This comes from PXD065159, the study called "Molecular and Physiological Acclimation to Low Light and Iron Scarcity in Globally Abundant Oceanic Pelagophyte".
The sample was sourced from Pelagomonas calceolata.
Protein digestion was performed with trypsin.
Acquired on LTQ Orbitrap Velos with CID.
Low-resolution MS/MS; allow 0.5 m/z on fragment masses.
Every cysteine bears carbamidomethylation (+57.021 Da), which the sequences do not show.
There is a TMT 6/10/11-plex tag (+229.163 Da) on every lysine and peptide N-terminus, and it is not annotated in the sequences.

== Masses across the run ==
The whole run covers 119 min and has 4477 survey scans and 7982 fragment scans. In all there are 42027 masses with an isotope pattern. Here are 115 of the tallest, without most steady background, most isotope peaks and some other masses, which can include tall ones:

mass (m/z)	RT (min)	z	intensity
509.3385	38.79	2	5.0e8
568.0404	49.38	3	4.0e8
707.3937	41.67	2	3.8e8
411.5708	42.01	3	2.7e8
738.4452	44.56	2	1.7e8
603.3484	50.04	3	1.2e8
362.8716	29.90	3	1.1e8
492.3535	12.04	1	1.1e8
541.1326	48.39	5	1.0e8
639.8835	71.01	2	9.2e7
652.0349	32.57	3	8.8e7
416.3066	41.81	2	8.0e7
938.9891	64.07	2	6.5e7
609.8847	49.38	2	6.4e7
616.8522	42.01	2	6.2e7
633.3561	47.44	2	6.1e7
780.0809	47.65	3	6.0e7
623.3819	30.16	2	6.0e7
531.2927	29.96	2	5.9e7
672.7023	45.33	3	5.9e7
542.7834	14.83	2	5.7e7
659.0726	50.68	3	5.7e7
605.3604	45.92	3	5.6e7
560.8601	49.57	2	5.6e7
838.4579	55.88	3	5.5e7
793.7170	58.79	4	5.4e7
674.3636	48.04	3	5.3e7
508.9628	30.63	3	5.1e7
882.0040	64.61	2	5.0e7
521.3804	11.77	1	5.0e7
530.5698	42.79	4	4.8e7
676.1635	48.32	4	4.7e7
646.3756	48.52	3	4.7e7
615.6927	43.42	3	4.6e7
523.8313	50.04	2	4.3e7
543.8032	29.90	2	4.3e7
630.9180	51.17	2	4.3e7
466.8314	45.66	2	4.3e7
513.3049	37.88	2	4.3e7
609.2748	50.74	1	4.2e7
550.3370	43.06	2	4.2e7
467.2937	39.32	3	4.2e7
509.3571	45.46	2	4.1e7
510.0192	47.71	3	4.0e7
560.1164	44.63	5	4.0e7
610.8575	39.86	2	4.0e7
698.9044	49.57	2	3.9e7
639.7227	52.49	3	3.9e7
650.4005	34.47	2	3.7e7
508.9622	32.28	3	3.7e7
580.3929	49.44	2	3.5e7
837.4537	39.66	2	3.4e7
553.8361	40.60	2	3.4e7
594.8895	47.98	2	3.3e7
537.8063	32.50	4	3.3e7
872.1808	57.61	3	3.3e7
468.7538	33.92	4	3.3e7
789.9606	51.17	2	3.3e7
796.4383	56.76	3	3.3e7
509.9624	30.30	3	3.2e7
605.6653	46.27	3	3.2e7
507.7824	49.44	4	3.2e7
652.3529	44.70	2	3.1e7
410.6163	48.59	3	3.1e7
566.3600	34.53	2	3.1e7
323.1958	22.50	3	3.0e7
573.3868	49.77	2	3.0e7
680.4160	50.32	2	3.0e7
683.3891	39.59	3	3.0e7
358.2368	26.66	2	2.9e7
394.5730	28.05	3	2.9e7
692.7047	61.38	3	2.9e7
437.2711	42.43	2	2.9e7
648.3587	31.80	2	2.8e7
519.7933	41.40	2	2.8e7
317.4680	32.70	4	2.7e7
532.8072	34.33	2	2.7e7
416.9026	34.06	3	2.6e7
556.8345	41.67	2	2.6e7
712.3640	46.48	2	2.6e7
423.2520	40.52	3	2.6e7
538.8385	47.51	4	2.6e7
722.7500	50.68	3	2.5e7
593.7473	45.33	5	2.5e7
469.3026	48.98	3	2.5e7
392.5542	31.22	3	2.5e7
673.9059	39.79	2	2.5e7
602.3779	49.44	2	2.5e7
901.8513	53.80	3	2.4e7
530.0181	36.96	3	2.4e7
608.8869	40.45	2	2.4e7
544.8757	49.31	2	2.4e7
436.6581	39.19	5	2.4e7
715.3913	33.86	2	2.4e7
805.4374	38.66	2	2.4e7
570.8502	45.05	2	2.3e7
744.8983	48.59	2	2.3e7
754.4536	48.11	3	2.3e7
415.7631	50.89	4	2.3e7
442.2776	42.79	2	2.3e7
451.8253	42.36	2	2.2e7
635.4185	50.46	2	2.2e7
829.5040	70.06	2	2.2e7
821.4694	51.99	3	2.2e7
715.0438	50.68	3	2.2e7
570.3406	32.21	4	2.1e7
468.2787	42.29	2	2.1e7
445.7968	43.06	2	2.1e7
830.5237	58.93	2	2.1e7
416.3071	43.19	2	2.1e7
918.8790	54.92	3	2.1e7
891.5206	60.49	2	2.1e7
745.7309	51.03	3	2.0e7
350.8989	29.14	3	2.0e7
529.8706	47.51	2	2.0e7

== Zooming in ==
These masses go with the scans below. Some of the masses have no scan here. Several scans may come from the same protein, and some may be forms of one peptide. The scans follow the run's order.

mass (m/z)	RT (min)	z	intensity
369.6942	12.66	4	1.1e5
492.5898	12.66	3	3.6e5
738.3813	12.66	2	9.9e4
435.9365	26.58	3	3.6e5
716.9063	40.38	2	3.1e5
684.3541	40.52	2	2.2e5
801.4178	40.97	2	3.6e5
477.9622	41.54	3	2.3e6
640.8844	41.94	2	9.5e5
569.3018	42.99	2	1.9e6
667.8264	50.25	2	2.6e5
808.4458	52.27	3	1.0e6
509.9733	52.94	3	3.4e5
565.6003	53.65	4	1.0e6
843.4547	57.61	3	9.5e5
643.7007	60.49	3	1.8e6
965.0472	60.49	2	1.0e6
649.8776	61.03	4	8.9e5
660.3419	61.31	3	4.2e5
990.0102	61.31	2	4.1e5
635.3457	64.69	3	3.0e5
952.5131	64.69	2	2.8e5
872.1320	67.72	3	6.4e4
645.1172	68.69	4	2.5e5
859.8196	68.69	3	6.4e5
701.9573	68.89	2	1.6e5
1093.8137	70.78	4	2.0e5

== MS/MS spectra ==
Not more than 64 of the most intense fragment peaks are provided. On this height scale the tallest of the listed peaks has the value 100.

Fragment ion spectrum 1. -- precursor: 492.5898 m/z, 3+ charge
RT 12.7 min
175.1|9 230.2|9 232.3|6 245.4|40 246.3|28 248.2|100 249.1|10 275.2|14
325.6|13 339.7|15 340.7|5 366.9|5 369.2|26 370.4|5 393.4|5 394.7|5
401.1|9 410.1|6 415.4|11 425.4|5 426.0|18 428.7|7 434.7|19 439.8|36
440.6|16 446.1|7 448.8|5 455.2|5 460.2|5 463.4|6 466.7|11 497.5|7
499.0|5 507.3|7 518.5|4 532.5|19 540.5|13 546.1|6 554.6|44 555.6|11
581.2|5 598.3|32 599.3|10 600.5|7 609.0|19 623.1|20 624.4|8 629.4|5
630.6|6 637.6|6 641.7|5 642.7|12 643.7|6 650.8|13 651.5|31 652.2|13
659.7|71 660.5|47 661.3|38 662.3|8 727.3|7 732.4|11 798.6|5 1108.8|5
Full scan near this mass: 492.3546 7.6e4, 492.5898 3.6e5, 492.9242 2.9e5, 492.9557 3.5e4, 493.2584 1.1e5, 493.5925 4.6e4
Fragment ions: 175.1 -> y1; 232.3 -> y2; 369.2 -> y3; 598.3 -> y5; 727.3 -> y6; 393.4 -> b1; 275.2 -> b2(2+); 339.7 -> b3(2+); 439.8 -> b5(2+); 554.6 -> b7(2+); 623.1 -> b8(2+); 651.5 -> b9(2+); 434.7 -> b9(3+); 455.2 -> y8-H2O(2+); 732.4 -> b4-NH3; 370.4 -> y3 M+1; 599.3 -> y5 M+1
ID: YREAETQHGR - confident, 99%
From: Plastid light harvesting protein (PECAL_1P24180, A0A8J2S753)

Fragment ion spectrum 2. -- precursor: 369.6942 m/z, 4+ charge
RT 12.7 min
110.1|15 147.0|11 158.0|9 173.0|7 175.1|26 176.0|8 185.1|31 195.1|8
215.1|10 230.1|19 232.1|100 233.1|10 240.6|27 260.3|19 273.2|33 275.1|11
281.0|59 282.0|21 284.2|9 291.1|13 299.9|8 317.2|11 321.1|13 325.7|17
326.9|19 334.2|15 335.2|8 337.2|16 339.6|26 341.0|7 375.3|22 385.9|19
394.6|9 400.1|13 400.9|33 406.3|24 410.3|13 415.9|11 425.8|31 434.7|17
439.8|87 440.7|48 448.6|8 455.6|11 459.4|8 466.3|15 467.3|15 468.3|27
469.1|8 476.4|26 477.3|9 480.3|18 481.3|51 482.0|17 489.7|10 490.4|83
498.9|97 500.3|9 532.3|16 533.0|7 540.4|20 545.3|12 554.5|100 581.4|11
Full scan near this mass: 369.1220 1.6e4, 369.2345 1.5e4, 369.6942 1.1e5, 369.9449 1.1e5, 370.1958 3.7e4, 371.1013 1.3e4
Same neutral mass as scan 1, in a different charge state and at about the same time. The peaks in common include that scan's b5(2+), b7(2+), y1 and y2.
Fragment ions: 175.1 -> y1; 232.1 -> y2; 185.1 -> y3(2+); 299.9 -> y5(2+); 375.3 -> b4(2+); 439.8 -> b5(2+); 490.4 -> b6(2+); 554.5 -> b7(2+); 110.1 -> imm(H)
ID: YREAETQHGR - confident, 99%
From: Plastid light harvesting protein (PECAL_1P24180, A0A8J2S753)

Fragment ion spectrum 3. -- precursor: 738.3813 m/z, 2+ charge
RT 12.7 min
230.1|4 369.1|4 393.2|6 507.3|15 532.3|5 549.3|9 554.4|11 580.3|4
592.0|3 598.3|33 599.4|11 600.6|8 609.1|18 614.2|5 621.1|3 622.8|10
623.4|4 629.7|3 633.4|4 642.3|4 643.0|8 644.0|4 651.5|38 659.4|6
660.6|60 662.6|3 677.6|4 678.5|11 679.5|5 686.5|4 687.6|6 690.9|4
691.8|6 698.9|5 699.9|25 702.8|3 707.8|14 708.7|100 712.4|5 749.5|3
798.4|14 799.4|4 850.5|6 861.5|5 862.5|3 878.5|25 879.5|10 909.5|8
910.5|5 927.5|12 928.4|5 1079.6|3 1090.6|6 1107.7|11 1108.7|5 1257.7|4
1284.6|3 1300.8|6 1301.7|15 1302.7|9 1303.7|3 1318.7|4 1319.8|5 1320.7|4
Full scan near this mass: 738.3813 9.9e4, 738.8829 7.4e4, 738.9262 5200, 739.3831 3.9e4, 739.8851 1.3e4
The same neutral mass as scan 1, in a different charge state and at about the same time. Shared peaks include that scan's b1, b7(2+), b8(2+), b9(2+), y3 and y5.
Fragment ions: 369.1 -> y3; 598.3 -> y5; 798.4 -> y7; 927.5 -> y8; 393.2 -> b1; 549.3 -> b2; 678.5 -> b3; 749.5 -> b4; 878.5 -> b5; 1107.7 -> b7; 554.4 -> b7(2+); 622.8 -> b8(2+); 1301.7 -> b9; 651.5 -> b9(2+); 580.3 -> y5-H2O; 909.5 -> y8-H2O; 532.3 -> b2-NH3; 861.5 -> b5-NH3; 1090.6 -> b7-NH3; 1284.6 -> b9-NH3; 850.5 -> a5; 1079.6 -> a7; 599.4 -> y5 M+1; 679.5 -> b3 M+1; 799.4 -> y7 M+1; 862.5 -> b5-NH3 M+1; 879.5 -> b5 M+1; 928.4 -> y8 M+1; 1108.7 -> b7 M+1; 1302.7 -> b9 M+1
ID: YREAETQHGR - confident, 99%
From: Plastid light harvesting protein (PECAL_1P24180, A0A8J2S753)

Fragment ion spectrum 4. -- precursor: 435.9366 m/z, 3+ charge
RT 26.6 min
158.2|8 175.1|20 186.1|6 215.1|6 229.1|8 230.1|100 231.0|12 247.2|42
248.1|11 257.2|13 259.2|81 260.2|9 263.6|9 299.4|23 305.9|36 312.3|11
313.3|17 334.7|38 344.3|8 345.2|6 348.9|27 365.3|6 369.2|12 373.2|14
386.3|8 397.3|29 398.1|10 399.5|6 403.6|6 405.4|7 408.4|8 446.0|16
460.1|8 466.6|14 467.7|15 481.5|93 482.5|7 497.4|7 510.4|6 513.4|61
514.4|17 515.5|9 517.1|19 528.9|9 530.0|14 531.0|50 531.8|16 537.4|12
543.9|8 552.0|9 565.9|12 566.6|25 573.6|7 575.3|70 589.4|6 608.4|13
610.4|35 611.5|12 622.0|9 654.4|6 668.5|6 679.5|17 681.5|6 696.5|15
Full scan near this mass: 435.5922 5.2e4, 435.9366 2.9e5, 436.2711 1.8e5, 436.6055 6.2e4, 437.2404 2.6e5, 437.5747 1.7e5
Fragment ions: 175.1 -> y1; 513.4 -> y5; 257.2 -> y5(2+); 610.4 -> y6; 305.9 -> y6(2+); 681.5 -> y7; 386.3 -> b1; 313.3 -> b4(2+); 696.5 -> b5; 348.9 -> b5(2+); 397.3 -> b6(2+); 446.0 -> b7(2+); 481.5 -> b8(2+); 531.0 -> b9(2+); 566.6 -> b10(2+); 158.2 -> y1-NH3; 229.1 -> y2-NH3; 537.4 -> b3-NH3; 608.4 -> b4-NH3; 514.4 -> y5 M+1; 611.5 -> y6 M+1
ID: RPAAAPPAVAR - confident, 99%
From: PPM-type phosphatase domain-containing protein (PECAL_6P09210, A0A8J2T2F0)

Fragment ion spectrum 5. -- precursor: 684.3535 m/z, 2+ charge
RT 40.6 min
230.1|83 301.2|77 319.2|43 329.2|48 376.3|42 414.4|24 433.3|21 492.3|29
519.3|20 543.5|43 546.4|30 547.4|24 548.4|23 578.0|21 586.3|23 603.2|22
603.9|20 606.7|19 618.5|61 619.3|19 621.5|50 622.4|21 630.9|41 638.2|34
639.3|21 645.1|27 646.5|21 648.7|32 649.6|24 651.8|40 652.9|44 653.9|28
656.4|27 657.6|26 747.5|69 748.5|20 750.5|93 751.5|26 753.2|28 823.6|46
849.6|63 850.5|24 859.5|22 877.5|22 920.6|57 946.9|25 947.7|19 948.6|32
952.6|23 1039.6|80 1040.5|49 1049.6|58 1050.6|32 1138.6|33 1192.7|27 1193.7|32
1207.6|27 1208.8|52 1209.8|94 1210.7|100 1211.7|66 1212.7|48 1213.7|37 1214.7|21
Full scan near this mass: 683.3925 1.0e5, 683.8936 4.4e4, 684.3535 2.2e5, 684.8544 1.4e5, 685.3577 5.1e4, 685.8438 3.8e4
Fragment ions: 319.2 -> y3; 519.3 -> y5; 618.5 -> y6; 747.5 -> y7; 1039.6 -> y9; 329.2 -> b1; 492.3 -> b2; 621.5 -> b3; 750.5 -> b4; 849.6 -> b5; 920.6 -> b6; 1049.6 -> b7; 1193.7 -> b9; 859.5 -> y8-NH3; 619.3 -> y6 M+1; 622.4 -> b3 M+1; 748.5 -> y7 M+1; 751.5 -> b4 M+1; 850.5 -> b5 M+1; 1040.5 -> y9 M+1; 1050.6 -> b7 M+1
ID: VYEEVAEGSR - confident, 99%
From: protein disulfide-isomerase (PECAL_4P27180, A0A8J2X553)

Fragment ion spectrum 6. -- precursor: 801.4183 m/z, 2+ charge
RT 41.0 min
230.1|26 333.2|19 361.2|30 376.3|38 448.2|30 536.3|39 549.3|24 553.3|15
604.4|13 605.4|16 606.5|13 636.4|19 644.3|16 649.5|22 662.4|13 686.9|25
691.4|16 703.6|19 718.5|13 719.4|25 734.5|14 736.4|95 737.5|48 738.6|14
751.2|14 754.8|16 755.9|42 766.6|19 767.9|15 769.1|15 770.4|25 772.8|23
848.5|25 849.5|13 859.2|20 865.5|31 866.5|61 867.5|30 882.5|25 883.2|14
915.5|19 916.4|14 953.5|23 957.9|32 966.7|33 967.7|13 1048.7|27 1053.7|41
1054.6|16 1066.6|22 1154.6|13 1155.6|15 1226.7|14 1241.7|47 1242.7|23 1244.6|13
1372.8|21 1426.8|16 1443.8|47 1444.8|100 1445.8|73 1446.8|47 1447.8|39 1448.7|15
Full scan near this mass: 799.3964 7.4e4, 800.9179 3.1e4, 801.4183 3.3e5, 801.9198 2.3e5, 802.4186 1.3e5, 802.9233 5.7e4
Fragment ions: 376.3 -> y1; 536.3 -> y2; 649.5 -> y3; 736.4 -> y4; 865.5 -> y5; 966.7 -> y6; 1053.7 -> y7; 1154.6 -> y8; 1241.7 -> y9; 361.2 -> b1; 448.2 -> b2; 549.3 -> b3; 636.4 -> b4; 866.5 -> b6; 953.5 -> b7; 1066.6 -> b8; 1226.7 -> b9; 718.5 -> y4-H2O; 1048.7 -> b8-H2O; 333.2 -> a1; 719.4 -> b5-H2O or y4-NH3; 848.5 -> b6-H2O or y5-NH3; 737.5 -> y4 M+1; 867.5 -> b6 M+1; 967.7 -> y6 M+1; 1054.6 -> y7 M+1; 1242.7 -> y9 M+1
ID: MSTSTESLCK - confident, 99%
From: Casein kinase I (PECAL_4P00170, A0A8J2SU31)

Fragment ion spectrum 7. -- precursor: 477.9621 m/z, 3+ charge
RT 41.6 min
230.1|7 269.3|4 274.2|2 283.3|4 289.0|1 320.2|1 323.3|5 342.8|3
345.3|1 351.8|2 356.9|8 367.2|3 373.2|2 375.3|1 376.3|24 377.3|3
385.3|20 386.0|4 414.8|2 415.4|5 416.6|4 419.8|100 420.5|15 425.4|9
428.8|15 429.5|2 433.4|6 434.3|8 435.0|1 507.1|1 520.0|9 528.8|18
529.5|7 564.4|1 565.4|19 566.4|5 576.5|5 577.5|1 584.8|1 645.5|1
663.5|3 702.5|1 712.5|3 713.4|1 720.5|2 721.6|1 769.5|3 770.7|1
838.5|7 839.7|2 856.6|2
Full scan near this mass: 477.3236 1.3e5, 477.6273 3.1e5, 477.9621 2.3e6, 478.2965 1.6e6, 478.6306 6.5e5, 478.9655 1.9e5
Fragment ions: 376.3 -> y1; 576.5 -> y3; 663.5 -> y4; 720.5 -> y5; 434.3 -> y6(2+); 367.2 -> b1; 565.4 -> b3; 283.3 -> b3(2+); 712.5 -> b4; 356.9 -> b4(2+); 769.5 -> b5; 385.3 -> b5(2+); 428.8 -> b6(2+); 528.8 -> b8(2+); 425.4 -> y6-H2O(2+); 838.5 -> b6-H2O; 419.8 -> b6-H2O(2+); 520.0 -> b8-H2O(2+); 377.3 -> y1 M+1; 566.4 -> b3 M+1; 577.5 -> y3 M+1; 713.4 -> b4 M+1; 721.6 -> y5 M+1; 770.7 -> b5 M+1; 839.7 -> b6-H2O M+1
ID: HVVFGSVTK - confident, 99%
From: Peptidyl-prolyl cis-trans isomerase (PCAL00307_LOCUS17464, A0A7S4A347)

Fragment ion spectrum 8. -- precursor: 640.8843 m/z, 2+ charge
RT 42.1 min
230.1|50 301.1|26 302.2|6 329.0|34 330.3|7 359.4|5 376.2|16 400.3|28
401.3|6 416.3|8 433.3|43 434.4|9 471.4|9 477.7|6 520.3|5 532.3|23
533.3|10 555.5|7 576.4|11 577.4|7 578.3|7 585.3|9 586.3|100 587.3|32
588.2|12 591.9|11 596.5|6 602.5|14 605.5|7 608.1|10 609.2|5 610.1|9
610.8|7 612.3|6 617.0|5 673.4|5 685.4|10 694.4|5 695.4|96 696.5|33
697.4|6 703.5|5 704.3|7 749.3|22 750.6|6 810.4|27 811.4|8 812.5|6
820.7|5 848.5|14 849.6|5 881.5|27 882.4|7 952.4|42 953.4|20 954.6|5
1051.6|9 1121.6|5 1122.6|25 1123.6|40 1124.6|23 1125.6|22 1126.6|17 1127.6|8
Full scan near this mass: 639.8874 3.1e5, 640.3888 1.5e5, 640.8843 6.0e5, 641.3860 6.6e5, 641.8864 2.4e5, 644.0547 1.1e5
Fragment ions: 376.2 -> y1; 433.3 -> y2; 532.3 -> y3; 695.4 -> y4; 810.4 -> y5; 881.5 -> y6; 952.4 -> y7; 329.0 -> b1; 400.3 -> b2; 471.4 -> b3; 586.3 -> b4; 749.3 -> b5; 848.5 -> b6; 416.3 -> y2-NH3; 301.1 -> a1; 401.3 -> b2 M+1; 434.4 -> y2 M+1; 533.3 -> y3 M+1; 587.3 -> b4 M+1; 696.5 -> y4 M+1; 811.4 -> y5 M+1; 849.6 -> b6 M+1; 882.4 -> y6 M+1; 953.4 -> y7 M+1
ID: VAADYVGK - confident, 99%
From: protein disulfide-isomerase (PECAL_4P27180, A0A8J2X553)

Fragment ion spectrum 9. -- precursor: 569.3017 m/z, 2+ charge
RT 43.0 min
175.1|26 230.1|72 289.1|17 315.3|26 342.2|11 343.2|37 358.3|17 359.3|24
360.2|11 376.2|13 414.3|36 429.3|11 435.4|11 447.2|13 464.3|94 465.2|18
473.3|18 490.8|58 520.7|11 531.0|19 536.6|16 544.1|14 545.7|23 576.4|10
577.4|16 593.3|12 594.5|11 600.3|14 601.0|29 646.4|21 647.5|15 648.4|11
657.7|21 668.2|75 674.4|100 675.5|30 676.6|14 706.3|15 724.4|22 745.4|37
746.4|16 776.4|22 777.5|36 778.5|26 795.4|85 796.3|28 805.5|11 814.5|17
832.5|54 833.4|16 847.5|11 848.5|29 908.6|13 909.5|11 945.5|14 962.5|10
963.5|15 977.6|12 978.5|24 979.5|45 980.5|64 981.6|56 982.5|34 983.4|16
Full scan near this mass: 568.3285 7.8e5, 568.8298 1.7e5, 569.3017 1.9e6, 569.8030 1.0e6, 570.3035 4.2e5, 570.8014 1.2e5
Fragment ions: 175.1 -> y1; 464.3 -> y4; 593.3 -> y5; 724.4 -> y6; 795.4 -> y7; 343.2 -> b1; 414.3 -> b2; 674.4 -> b4; 745.4 -> b5; 832.5 -> b6; 963.5 -> b7; 447.2 -> y4-NH3; 706.3 -> y6-H2O; 814.5 -> b6-H2O; 945.5 -> b7-H2O; 315.3 -> a1; 465.2 -> y4 M+1; 675.5 -> b4 M+1; 746.4 -> b5 M+1; 796.3 -> y7 M+1; 833.4 -> b6 M+1
ID: IAMEASMR - confident, 99%
From: RuvB-like helicase (PCAL00307_LOCUS14350, A0A7S4E9J7)

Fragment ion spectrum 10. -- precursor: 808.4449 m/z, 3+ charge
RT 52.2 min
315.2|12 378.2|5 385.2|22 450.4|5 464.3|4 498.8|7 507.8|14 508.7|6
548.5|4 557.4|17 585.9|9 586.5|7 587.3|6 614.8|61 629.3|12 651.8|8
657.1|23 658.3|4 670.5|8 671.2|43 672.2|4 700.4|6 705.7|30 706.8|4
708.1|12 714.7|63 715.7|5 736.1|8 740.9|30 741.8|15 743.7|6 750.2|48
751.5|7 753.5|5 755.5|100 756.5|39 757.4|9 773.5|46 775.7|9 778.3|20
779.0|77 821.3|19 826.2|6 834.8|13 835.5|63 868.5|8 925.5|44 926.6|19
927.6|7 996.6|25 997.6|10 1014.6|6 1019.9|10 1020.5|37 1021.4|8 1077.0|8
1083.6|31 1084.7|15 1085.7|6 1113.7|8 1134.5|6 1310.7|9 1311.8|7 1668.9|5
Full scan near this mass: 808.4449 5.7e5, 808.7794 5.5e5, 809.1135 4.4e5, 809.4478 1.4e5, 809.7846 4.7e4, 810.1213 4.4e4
Fragment ions: 385.2 -> y3; 755.5 -> y7; 378.2 -> y7(2+); 868.5 -> y8; 925.5 -> y9; 996.6 -> y10; 1083.6 -> y11; 1310.7 -> y14; 705.7 -> y15(2+); 629.3 -> b4; 315.2 -> b4(2+); 464.3 -> b7(2+); 1014.6 -> b8; 507.8 -> b8(2+); 1113.7 -> b9; 557.4 -> b9(2+); 585.9 -> b10(2+); 614.8 -> b11(2+); 671.2 -> b12(2+); 714.7 -> b13(2+); 750.2 -> b14(2+); 778.3 -> b15(2+); 1668.9 -> b16; 1020.5 -> b20(2+); 1077.0 -> b21(2+); 826.2 -> b16-H2O(2+); 756.5 -> y7 M+1; 926.6 -> y9 M+1; 997.6 -> y10 M+1; 1084.7 -> y11 M+1; 1311.8 -> y14 M+1
ID: ARGDQGLSVGGLSAGLPASDLPR - confident, 99%
From: HSF-type DNA-binding domain-containing protein (PCAL00307_LOCUS7264, A0A7S3ZRT8)

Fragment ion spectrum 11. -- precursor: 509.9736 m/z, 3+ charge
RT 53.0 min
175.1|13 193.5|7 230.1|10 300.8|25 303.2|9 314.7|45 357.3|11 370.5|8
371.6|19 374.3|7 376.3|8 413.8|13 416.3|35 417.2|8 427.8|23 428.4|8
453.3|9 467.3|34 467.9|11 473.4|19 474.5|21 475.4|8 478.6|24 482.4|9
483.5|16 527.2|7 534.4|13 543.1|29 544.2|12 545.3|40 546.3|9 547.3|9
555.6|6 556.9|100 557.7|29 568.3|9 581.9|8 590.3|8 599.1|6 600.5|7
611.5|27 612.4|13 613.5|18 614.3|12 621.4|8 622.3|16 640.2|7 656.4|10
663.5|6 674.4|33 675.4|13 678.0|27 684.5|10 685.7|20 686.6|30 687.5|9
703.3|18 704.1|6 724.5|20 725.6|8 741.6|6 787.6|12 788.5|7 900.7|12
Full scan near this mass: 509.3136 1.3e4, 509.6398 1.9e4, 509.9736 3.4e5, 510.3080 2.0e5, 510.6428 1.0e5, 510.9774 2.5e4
Fragment ions: 175.1 -> y1; 303.2 -> y2; 416.3 -> y3; 545.3 -> y4; 674.4 -> y5; 787.6 -> y6; 900.7 -> y7; 314.7 -> b3(2+); 741.6 -> b4; 371.6 -> b4(2+); 427.8 -> b5(2+); 556.9 -> b7(2+); 613.5 -> b8(2+); 527.2 -> y4-H2O; 482.4 -> b2-NH3; 611.5 -> b3-NH3; 724.5 -> b4-NH3; 483.5 -> b6-H2O(2+); 600.5 -> a3; 417.2 -> y3 M+1; 546.3 -> y4 M+1; 612.4 -> b3-NH3 M+1; 675.4 -> y5 M+1; 725.6 -> b4-NH3 M+1; 788.5 -> y6 M+1
ID: RLELLEEIQR - confident, 99%
From: Intron-binding protein aquarius (PCAL00307_LOCUS14021, A0A7S3ZYW8)

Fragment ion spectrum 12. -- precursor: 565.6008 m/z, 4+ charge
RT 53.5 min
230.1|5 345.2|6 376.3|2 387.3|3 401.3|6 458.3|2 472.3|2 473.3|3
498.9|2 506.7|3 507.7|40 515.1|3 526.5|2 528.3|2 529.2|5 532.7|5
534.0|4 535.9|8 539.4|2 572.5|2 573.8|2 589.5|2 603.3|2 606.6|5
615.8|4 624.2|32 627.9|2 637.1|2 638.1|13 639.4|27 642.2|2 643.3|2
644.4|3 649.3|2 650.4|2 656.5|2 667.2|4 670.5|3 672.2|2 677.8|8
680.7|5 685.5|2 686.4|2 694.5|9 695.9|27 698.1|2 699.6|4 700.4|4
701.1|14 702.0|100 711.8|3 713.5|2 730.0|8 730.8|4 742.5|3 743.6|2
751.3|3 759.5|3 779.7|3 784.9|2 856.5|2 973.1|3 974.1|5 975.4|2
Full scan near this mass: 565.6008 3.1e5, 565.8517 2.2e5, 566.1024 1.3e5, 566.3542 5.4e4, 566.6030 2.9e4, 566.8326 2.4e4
Fragment ions: 589.5 -> y3; 759.5 -> y5; 624.2 -> y9(2+); 730.0 -> y11(2+); 639.4 -> y13(3+); 345.2 -> b1; 507.7 -> b5(2+); 638.1 -> b7(2+); 694.5 -> b8(2+); 695.9 -> b13(3+)
ID: DVKPDNFLIGLGKR - confident, 99%
From: Casein kinase I (PECAL_4P00170, A0A8J2SU31)

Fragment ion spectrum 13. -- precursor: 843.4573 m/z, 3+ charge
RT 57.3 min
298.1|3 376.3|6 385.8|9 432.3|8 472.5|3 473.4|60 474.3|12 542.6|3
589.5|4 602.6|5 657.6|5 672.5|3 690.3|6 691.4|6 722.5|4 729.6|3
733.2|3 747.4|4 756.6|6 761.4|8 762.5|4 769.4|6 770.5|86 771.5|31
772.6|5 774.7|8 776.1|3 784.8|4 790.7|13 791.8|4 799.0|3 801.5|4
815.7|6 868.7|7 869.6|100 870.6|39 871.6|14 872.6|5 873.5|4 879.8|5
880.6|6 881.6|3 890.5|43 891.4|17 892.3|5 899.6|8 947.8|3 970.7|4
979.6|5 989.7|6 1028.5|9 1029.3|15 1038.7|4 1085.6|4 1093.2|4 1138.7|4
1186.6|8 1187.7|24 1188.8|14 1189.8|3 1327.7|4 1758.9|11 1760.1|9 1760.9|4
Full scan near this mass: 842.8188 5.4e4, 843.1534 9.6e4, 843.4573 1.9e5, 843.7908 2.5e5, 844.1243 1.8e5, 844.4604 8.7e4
Fragment ions: 376.3 -> y1; 473.4 -> y2; 899.6 -> y6; 970.7 -> y7; 1085.6 -> y8; 1186.6 -> y9; 432.3 -> b2; 869.6 -> b7; 1138.7 -> b10; 722.5 -> b13(2+); 815.7 -> b15(2+); 1028.5 -> b19(2+); 589.5 -> b11-H2O(2+); 385.8 -> y5(2+) or b6(2+); 770.5 -> y5 or b6; 1758.9 -> y15 or b16; 474.3 -> y2 M+1; 870.6 -> b7 M+1
ID: AMPGALVPATGFTDAEPAEPK - confident, 99%
From: ABM domain-containing protein (PCAL00307_LOCUS11708, A0A6S8UZZ7)

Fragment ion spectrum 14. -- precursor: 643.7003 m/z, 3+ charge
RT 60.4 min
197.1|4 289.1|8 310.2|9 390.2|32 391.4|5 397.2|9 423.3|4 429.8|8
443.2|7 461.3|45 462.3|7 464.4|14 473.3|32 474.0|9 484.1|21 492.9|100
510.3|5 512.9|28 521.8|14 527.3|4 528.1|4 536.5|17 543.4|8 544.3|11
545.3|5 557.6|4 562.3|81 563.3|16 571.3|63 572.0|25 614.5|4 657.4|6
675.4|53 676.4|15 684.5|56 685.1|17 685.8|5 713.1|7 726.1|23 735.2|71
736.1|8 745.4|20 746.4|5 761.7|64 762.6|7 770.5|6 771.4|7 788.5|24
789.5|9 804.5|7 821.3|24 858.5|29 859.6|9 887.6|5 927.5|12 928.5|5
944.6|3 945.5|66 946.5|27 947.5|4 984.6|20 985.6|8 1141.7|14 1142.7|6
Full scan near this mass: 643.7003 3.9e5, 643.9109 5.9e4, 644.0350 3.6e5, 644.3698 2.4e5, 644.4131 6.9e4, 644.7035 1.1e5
Fragment ions: 289.1 -> y2; 390.2 -> y3; 461.3 -> y4; 562.3 -> y5; 675.4 -> y6; 788.5 -> y7; 887.6 -> y8; 984.6 -> y9; 492.9 -> y9(2+); 536.5 -> y10(2+); 543.4 -> b3; 745.4 -> b5; 858.5 -> b6; 429.8 -> b6(2+); 945.5 -> b7; 473.3 -> b7(2+); 521.8 -> b8(2+); 1141.7 -> b9; 571.3 -> b9(2+); 684.5 -> b11(2+); 735.2 -> b12(2+); 821.3 -> b14(2+); 443.2 -> y4-H2O; 544.3 -> y5-H2O; 657.4 -> y6-H2O; 771.4 -> y7-NH3; 527.3 -> y10-H2O(2+); 927.5 -> b7-H2O; 512.9 -> b8-H2O(2+); 726.1 -> b12-H2O(2+); 761.7 -> b13-H2O(2+); 391.4 -> y3 M+1; 462.3 -> y4 M+1; 563.3 -> y5 M+1; 676.4 -> y6 M+1; 746.4 -> b5 M+1; 789.5 -> y7 M+1; 859.6 -> b6 M+1; 928.5 -> b7-H2O M+1; 946.5 -> b7 M+1; 985.6 -> y9 M+1; 1142.7 -> b9 M+1
ID: ALESDLSPVLITATNR - confident, 99%
From: RuvB-like helicase (PCAL00307_LOCUS14350, A0A7S4E9J7)

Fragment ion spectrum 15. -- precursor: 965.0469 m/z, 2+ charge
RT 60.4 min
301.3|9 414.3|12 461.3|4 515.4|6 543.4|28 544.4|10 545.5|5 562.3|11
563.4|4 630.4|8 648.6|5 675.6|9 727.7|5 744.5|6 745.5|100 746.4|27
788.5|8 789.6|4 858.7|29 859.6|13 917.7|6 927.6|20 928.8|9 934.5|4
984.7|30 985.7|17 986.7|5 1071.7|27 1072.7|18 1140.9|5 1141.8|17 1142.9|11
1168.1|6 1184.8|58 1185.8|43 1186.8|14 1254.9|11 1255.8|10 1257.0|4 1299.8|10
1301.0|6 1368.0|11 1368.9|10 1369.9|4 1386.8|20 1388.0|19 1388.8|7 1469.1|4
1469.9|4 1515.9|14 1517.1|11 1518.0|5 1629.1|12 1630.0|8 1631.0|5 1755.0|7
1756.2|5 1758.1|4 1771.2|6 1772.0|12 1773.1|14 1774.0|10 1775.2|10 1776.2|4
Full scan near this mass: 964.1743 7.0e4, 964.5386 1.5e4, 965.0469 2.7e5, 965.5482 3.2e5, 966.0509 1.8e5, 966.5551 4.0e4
The same neutral mass as scan 14, at another charge and at about the same time. Shared peaks include scan 14's b5, b6, b9, y4, y5, y6, y7 and y9.
Fragment ions: 461.3 -> y4; 562.3 -> y5; 675.6 -> y6; 788.5 -> y7; 984.7 -> y9; 1071.7 -> y10; 1184.8 -> y11; 1299.8 -> y12; 1386.8 -> y13; 1515.9 -> y14; 1629.1 -> y15; 301.3 -> b1; 414.3 -> b2; 543.4 -> b3; 630.4 -> b4; 745.5 -> b5; 858.7 -> b6; 1141.8 -> b9; 1254.9 -> b10; 1368.0 -> b11; 1469.1 -> b12; 1755.0 -> b15; 927.6 -> b7-H2O; 515.4 -> a3; 917.7 -> a7; 563.4 -> y5 M+1; 746.4 -> b5 M+1; 789.6 -> y7 M+1; 859.6 -> b6 M+1; 928.8 -> b7-H2O M+1; 985.7 -> y9 M+1; 1072.7 -> y10 M+1; 1142.9 -> b9 M+1; 1185.8 -> y11 M+1; 1255.8 -> b10 M+1; 1368.9 -> b11 M+1; 1388.0 -> y13 M+1; 1469.9 -> b12 M+1; 1517.1 -> y14 M+1; 1630.0 -> y15 M+1
ID: ALESDLSPVLITATNR - confident, 99%
From: RuvB-like helicase (PCAL00307_LOCUS14350, A0A7S4E9J7)

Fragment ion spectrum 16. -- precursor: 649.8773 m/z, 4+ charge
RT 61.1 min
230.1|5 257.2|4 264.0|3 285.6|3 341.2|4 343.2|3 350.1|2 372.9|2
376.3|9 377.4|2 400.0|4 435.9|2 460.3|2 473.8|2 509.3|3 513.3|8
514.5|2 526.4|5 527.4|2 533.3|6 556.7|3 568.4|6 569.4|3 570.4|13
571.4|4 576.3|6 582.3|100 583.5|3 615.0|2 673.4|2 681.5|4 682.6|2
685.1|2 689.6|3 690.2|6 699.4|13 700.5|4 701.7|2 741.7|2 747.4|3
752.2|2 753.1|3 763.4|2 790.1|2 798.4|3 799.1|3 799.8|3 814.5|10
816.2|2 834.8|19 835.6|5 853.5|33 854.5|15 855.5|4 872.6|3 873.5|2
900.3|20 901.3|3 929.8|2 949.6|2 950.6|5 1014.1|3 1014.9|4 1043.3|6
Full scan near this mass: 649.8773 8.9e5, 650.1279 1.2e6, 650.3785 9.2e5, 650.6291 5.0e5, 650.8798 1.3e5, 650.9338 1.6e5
Fragment ions: 376.3 -> y1; 513.3 -> y2; 570.4 -> y3; 699.4 -> y4; 798.4 -> y5; 872.6 -> y12(2+); 582.3 -> y12(3+); 343.2 -> b1; 568.4 -> b4; 853.5 -> b7; 950.6 -> b8; 799.1 -> b12(2+); 834.8 -> b13(2+); 900.3 -> b14(2+); 1014.1 -> b16(2+); 377.4 -> y1 M+1; 514.5 -> y2 M+1; 569.4 -> b4 M+1; 571.4 -> y3 M+1; 700.5 -> y4 M+1; 854.5 -> b7 M+1
ID: IGPALGDPAKFAAMVEGHK - confident, 99%
From: ABM domain-containing protein (PCAL00307_LOCUS11708, A0A6S8UZZ7)

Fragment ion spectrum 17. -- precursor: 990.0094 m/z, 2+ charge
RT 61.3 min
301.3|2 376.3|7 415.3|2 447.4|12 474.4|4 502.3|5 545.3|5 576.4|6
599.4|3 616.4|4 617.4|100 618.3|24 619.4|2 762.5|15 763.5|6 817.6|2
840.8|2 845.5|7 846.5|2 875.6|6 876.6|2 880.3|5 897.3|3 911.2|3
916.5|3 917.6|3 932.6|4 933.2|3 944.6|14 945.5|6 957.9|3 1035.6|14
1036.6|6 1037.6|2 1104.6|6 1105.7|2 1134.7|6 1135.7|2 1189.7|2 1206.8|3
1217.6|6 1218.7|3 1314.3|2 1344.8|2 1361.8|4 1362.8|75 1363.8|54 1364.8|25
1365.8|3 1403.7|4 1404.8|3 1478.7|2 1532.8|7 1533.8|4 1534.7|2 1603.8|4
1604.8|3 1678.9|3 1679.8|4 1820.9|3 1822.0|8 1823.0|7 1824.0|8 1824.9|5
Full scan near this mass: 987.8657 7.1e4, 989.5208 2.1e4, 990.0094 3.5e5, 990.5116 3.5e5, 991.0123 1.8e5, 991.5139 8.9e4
Fragment ions: 376.3 -> y1; 447.4 -> y2; 576.4 -> y3; 762.5 -> y4; 875.6 -> y5; 1035.6 -> y6; 1134.7 -> y7; 1362.8 -> y9; 1678.9 -> y13; 301.3 -> b1; 415.3 -> b3; 502.3 -> b4; 617.4 -> b5; 845.5 -> b7; 944.6 -> b8; 1104.6 -> b9; 1217.6 -> b10; 1403.7 -> b11; 1532.8 -> b12; 1344.8 -> y9-H2O; 599.4 -> b5-H2O; 474.4 -> a4; 916.5 -> a8; 1189.7 -> a10; 618.3 -> b5 M+1; 763.5 -> y4 M+1; 846.5 -> b7 M+1; 876.6 -> y5 M+1; 945.5 -> b8 M+1; 1036.6 -> y6 M+1; 1105.7 -> b9 M+1; 1135.7 -> y7 M+1; 1218.7 -> b10 M+1; 1363.8 -> y9 M+1; 1404.8 -> b11 M+1; 1533.8 -> b12 M+1
ID: AGGSDPMVCIWEAK - confident, 99%
From: ABM domain-containing protein (PCAL00307_LOCUS11708, A0A6S8UZZ7)

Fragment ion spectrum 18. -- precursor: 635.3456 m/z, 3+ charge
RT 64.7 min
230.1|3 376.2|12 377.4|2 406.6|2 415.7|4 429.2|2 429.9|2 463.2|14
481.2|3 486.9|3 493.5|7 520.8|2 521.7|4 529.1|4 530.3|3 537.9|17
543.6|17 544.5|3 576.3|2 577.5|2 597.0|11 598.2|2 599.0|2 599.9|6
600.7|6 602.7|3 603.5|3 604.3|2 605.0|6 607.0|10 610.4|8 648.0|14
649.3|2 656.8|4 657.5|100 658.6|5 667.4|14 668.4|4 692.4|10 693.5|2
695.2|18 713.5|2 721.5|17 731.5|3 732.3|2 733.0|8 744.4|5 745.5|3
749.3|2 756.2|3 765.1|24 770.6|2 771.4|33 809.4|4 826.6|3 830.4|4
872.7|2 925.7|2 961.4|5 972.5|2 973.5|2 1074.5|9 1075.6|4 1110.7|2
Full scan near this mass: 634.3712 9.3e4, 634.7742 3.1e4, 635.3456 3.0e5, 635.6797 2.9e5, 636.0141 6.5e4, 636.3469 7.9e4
Fragment ions: 376.2 -> y1; 463.2 -> y2; 610.4 -> y3; 667.4 -> y4; 830.4 -> y5; 415.7 -> y5(2+); 607.0 -> y9(2+); 692.4 -> b4; 961.4 -> b7; 481.2 -> b7(2+); 1074.5 -> b8; 537.9 -> b8(2+); 648.0 -> b10(2+); 721.5 -> b11(2+); 765.1 -> b12(2+); 649.3 -> y4-H2O; 771.4 -> b5-H2O; 377.4 -> y1 M+1; 668.4 -> y4 M+1; 693.5 -> b4 M+1; 1075.6 -> b8 M+1
ID: FSDIPDGIYGFSK - confident, 99%
From: Plastid light harvesting protein (PCAL00307_LOCUS10644, A0A7S3ZVJ4)

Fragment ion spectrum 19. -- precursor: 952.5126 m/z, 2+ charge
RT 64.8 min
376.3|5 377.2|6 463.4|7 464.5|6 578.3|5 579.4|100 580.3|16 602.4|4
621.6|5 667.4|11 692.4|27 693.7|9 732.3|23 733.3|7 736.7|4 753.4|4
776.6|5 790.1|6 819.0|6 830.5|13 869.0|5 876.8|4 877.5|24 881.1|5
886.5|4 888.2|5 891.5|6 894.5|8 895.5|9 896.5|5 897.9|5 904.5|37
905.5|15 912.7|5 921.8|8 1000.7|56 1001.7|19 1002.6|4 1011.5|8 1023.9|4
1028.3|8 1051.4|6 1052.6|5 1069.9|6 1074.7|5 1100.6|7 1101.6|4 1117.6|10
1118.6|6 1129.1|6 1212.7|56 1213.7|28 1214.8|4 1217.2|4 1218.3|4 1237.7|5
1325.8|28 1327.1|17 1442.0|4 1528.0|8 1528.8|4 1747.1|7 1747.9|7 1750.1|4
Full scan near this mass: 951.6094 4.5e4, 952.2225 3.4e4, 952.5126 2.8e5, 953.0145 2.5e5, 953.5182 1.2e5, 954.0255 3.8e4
The same neutral mass as scan 18, at another charge and at about the same time. Shared peaks include that scan's b4, b8, y1, y2, y4 and y5.
Fragment ions: 376.3 -> y1; 463.4 -> y2; 667.4 -> y4; 830.5 -> y5; 1000.7 -> y7; 1212.7 -> y9; 1325.8 -> y10; 377.2 -> b1; 579.4 -> b3; 692.4 -> b4; 904.5 -> b6; 1074.7 -> b8; 1237.7 -> b9; 1528.8 -> b12; 886.5 -> b6-H2O; 580.3 -> b3 M+1; 905.5 -> b6 M+1; 1001.7 -> y7 M+1; 1213.7 -> y9 M+1
ID: FSDIPDGIYGFSK - confident, 99%
From: Plastid light harvesting protein (PCAL00307_LOCUS10644, A0A7S3ZVJ4)

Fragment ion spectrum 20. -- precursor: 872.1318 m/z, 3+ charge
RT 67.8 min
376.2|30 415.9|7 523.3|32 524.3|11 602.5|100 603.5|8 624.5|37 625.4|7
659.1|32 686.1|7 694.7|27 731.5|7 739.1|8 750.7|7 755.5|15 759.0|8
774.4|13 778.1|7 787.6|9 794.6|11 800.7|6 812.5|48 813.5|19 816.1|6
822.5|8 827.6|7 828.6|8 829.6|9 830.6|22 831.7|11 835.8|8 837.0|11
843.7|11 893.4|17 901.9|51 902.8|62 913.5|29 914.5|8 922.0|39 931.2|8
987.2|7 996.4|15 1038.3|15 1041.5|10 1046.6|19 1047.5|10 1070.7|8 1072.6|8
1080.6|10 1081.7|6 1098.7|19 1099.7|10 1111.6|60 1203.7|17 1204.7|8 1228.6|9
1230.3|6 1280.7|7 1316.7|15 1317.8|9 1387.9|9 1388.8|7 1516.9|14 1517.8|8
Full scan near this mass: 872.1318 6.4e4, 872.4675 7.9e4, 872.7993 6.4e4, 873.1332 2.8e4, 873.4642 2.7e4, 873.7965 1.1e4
Fragment ions: 376.2 -> y1; 523.3 -> y2; 624.5 -> y3; 755.5 -> y4; 812.5 -> y5; 913.5 -> y6; 1041.5 -> y7; 1098.7 -> y8; 731.5 -> b5; 830.6 -> b6; 415.9 -> b6(2+); 1072.6 -> b9; 1203.7 -> b10; 602.5 -> b10(2+); 1316.7 -> b11; 659.1 -> b11(2+); 1387.9 -> b12; 694.7 -> b12(2+); 1516.9 -> b13; 759.0 -> b13(2+); 787.6 -> b14(2+); 901.9 -> b16(2+); 996.4 -> b18(2+); 1046.6 -> b19(2+); 794.6 -> y5-H2O; 1080.6 -> y8-H2O; 1280.7 -> y10-H2O; 987.2 -> b18-H2O(2+); 524.3 -> y2 M+1; 625.4 -> y3 M+1; 813.5 -> y5 M+1; 831.7 -> b6 M+1; 914.5 -> y6 M+1; 1099.7 -> y8 M+1; 1204.7 -> b10 M+1; 1317.8 -> b11 M+1; 1388.8 -> b12 M+1; 1517.8 -> b13 M+1
ID: LAM(+15.99)LGVAGNMLAEGQTGMTFK - confident, 98%
From: Plastid light harvesting protein (PCAL00307_LOCUS10644, A0A7S3ZVJ4)

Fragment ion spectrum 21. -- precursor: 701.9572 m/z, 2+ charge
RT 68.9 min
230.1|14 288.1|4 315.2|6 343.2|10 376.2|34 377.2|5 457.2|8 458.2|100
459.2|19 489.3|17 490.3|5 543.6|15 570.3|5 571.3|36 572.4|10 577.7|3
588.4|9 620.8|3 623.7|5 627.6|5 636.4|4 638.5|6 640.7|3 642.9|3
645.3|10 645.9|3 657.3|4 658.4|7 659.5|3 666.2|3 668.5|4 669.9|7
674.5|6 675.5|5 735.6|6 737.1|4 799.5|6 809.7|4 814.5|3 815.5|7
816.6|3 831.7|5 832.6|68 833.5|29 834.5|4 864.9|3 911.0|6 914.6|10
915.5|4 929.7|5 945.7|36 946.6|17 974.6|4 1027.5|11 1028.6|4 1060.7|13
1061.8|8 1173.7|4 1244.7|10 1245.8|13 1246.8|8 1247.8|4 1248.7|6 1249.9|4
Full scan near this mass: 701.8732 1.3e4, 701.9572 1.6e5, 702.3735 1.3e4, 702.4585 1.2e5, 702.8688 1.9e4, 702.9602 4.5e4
Fragment ions: 376.2 -> y1; 489.3 -> y2; 588.4 -> y3; 735.6 -> y4; 832.6 -> y5; 945.7 -> y6; 1060.7 -> y7; 343.2 -> b1; 458.2 -> b2; 571.3 -> b3; 668.5 -> b4; 914.6 -> b6; 1027.5 -> b7; 570.3 -> y3-H2O; 814.5 -> y5-H2O; 315.2 -> a1; 377.2 -> y1 M+1; 459.2 -> b2 M+1; 490.3 -> y2 M+1; 572.4 -> b3 M+1; 833.5 -> y5 M+1; 915.5 -> b6 M+1; 946.6 -> y6 M+1; 1028.6 -> b7 M+1; 1061.8 -> y7 M+1
ID: IDLPFVIK - confident, 99%
From: Potassium channel domain-containing protein (PECAL_2P13450, A0A8J2SB80)

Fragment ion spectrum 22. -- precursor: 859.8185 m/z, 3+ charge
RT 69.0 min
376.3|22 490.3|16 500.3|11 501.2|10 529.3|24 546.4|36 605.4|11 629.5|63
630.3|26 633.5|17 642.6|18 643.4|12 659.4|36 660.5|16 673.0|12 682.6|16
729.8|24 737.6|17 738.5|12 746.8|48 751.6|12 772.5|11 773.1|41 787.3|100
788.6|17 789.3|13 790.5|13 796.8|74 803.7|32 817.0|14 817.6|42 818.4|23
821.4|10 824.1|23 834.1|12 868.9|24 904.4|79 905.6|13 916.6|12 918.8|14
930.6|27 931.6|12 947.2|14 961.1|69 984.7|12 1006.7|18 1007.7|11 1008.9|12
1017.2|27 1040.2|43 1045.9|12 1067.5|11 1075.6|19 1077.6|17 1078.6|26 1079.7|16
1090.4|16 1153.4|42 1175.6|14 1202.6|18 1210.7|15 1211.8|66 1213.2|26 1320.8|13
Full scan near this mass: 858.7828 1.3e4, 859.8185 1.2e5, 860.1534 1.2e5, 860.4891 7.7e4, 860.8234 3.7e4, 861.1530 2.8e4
Fragment ions: 500.3 -> y4; 629.5 -> y9(2+); 916.6 -> y15(2+); 1075.6 -> y18(2+); 633.5 -> b4; 817.6 -> b6; 930.6 -> b7; 1077.6 -> b8; 1320.8 -> b11; 1202.6 -> b19(2+); 931.6 -> b7 M+1
ID: AQGFLALFAGDTGEIKPEVR - fairly confident, 90%
From: RuvB-like helicase (PCAL00307_LOCUS14350, A0A7S4E9J7)

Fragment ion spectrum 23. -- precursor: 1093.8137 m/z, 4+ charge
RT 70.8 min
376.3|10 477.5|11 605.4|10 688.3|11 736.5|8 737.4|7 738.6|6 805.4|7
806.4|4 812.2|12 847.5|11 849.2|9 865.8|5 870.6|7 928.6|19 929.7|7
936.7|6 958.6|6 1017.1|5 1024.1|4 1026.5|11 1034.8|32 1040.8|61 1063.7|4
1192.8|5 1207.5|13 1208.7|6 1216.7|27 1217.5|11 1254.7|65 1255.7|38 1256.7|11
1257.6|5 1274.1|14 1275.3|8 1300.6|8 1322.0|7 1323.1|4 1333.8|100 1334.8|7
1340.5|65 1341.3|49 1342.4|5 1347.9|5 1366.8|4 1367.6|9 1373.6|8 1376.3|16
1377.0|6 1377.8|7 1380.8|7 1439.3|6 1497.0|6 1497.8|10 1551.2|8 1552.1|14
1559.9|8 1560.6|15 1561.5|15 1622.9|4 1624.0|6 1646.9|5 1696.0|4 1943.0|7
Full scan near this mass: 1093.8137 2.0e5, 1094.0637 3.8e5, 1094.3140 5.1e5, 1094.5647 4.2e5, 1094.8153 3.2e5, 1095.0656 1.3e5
Fragment ions: 376.3 -> y1; 477.5 -> y2; 605.4 -> y3; 736.5 -> y4; 936.7 -> y6; 1380.8 -> y10; 1026.5 -> y14(2+); 1216.7 -> y18(2+); 1274.1 -> y19(2+); 1559.9 -> y25(2+); 928.6 -> b7; 1254.7 -> b9; 1622.9 -> b13; 812.2 -> b13(2+); 1340.5 -> b21(2+); 1439.3 -> b23(2+); 1497.0 -> b24(2+); 1366.8 -> y21-H2O(2+); 1551.2 -> y25-H2O(2+); 1333.8 -> b10-H2O; 1063.7 -> a8; 847.5 -> y13(2+) or y5-H2O; 929.7 -> b7 M+1; 1255.7 -> b9 M+1
ID: AGVLNEDYYPGDVGFDPLGLKPTDPAEFAEMQTK - fairly confident, 90%
From: Plastid light harvesting protein (PECAL_1P24180, A0A8J2S753)

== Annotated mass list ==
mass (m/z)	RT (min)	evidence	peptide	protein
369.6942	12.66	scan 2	YREAETQHGR	Plastid light harvesting protein (A0A8J2S753)
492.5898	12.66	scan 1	YREAETQHGR	Plastid light harvesting protein (A0A8J2S753)
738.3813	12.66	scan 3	YREAETQHGR	Plastid light harvesting protein (A0A8J2S753)
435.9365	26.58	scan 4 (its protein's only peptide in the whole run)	RPAAAPPAVAR	PPM-type phosphatase domain-containing protein (A0A8J2T2F0) (rests on one peptide)
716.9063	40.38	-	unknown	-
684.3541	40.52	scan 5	VYEEVAEGSR	protein disulfide-isomerase (A0A8J2X553)
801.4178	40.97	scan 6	MSTSTESLCK	Casein kinase I (A0A8J2SU31)
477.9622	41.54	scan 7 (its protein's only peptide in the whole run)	HVVFGSVTK	Peptidyl-prolyl cis-trans isomerase (A0A7S4A347) (rests on one peptide)
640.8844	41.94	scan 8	VAADYVGK	protein disulfide-isomerase (A0A8J2X553)
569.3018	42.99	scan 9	IAMEASMR	RuvB-like helicase (A0A7S4E9J7)
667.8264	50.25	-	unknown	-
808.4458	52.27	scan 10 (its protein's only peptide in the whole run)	ARGDQGLSVGGLSAGLPASDLPR	HSF-type DNA-binding domain-containing protein (A0A7S3ZRT8) (rests on one peptide)
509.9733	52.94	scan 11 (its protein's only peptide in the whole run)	RLELLEEIQR	Intron-binding protein aquarius (A0A7S3ZYW8) (rests on one peptide)
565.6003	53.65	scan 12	DVKPDNFLIGLGKR	Casein kinase I (A0A8J2SU31)
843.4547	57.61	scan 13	AMPGALVPATGFTDAEPAEPK	ABM domain-containing protein (A0A6S8UZZ7)
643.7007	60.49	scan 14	ALESDLSPVLITATNR	RuvB-like helicase (A0A7S4E9J7)
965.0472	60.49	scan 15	ALESDLSPVLITATNR	RuvB-like helicase (A0A7S4E9J7)
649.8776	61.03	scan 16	IGPALGDPAKFAAMVEGHK	ABM domain-containing protein (A0A6S8UZZ7)
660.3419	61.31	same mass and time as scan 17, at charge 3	AGGSDPMVCIWEAK	ABM domain-containing protein (A0A6S8UZZ7)
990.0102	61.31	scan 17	AGGSDPMVCIWEAK	ABM domain-containing protein (A0A6S8UZZ7)
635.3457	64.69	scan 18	FSDIPDGIYGFSK	Plastid light harvesting protein (A0A7S3ZVJ4)
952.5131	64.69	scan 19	FSDIPDGIYGFSK	Plastid light harvesting protein (A0A7S3ZVJ4)
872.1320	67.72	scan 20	LAM(+15.99)LGVAGNMLAEGQTGMTFK	Plastid light harvesting protein (A0A7S3ZVJ4)
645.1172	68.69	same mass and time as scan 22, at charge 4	AQGFLALFAGDTGEIKPEVR	RuvB-like helicase (A0A7S4E9J7)
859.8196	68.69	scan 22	AQGFLALFAGDTGEIKPEVR	RuvB-like helicase (A0A7S4E9J7)
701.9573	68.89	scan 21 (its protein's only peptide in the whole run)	IDLPFVIK	Potassium channel domain-containing protein (A0A8J2SB80) (rests on one peptide)
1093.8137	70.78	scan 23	AGVLNEDYYPGDVGFDPLGLKPTDPAEFAEMQTK	Plastid light harvesting protein (A0A8J2S753)

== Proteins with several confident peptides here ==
- Scans 1, 2, 3 and 23: 2 peptides of Plastid light harvesting protein (PECAL_1P24180, A0A8J2S753). These scans cover residues 87-96 and 165-198 of its 315 residues.
- Scans 5 and 8: 2 peptides of protein disulfide-isomerase (PECAL_4P27180, A0A8J2X553). These scans cover residues 137-146 and 257-264 of its 466 residues.
- Scans 6 and 12: 2 peptides of Casein kinase I (PECAL_4P00170, A0A8J2SU31). These scans cover residues 128-141 and 233-242 of its 414 residues.
- Scans 9, 14, 15 and 22: 3 peptides of RuvB-like helicase (PCAL00307_LOCUS14350, A0A7S4E9J7). These scans cover residues 257-276, 318-333 and 396-403 of its 470 residues.
- Scans 13, 16 and 17: 3 peptides of ABM domain-containing protein (PCAL00307_LOCUS11708, A0A6S8UZZ7). These scans cover residues 141-161, 186-204 and 218-231 of its 276 residues.
- Scans 18, 19 and 20: 2 peptides of Plastid light harvesting protein (PCAL00307_LOCUS10644, A0A7S3ZVJ4). These scans cover residues 100-112 and 169-189 of its 201 residues.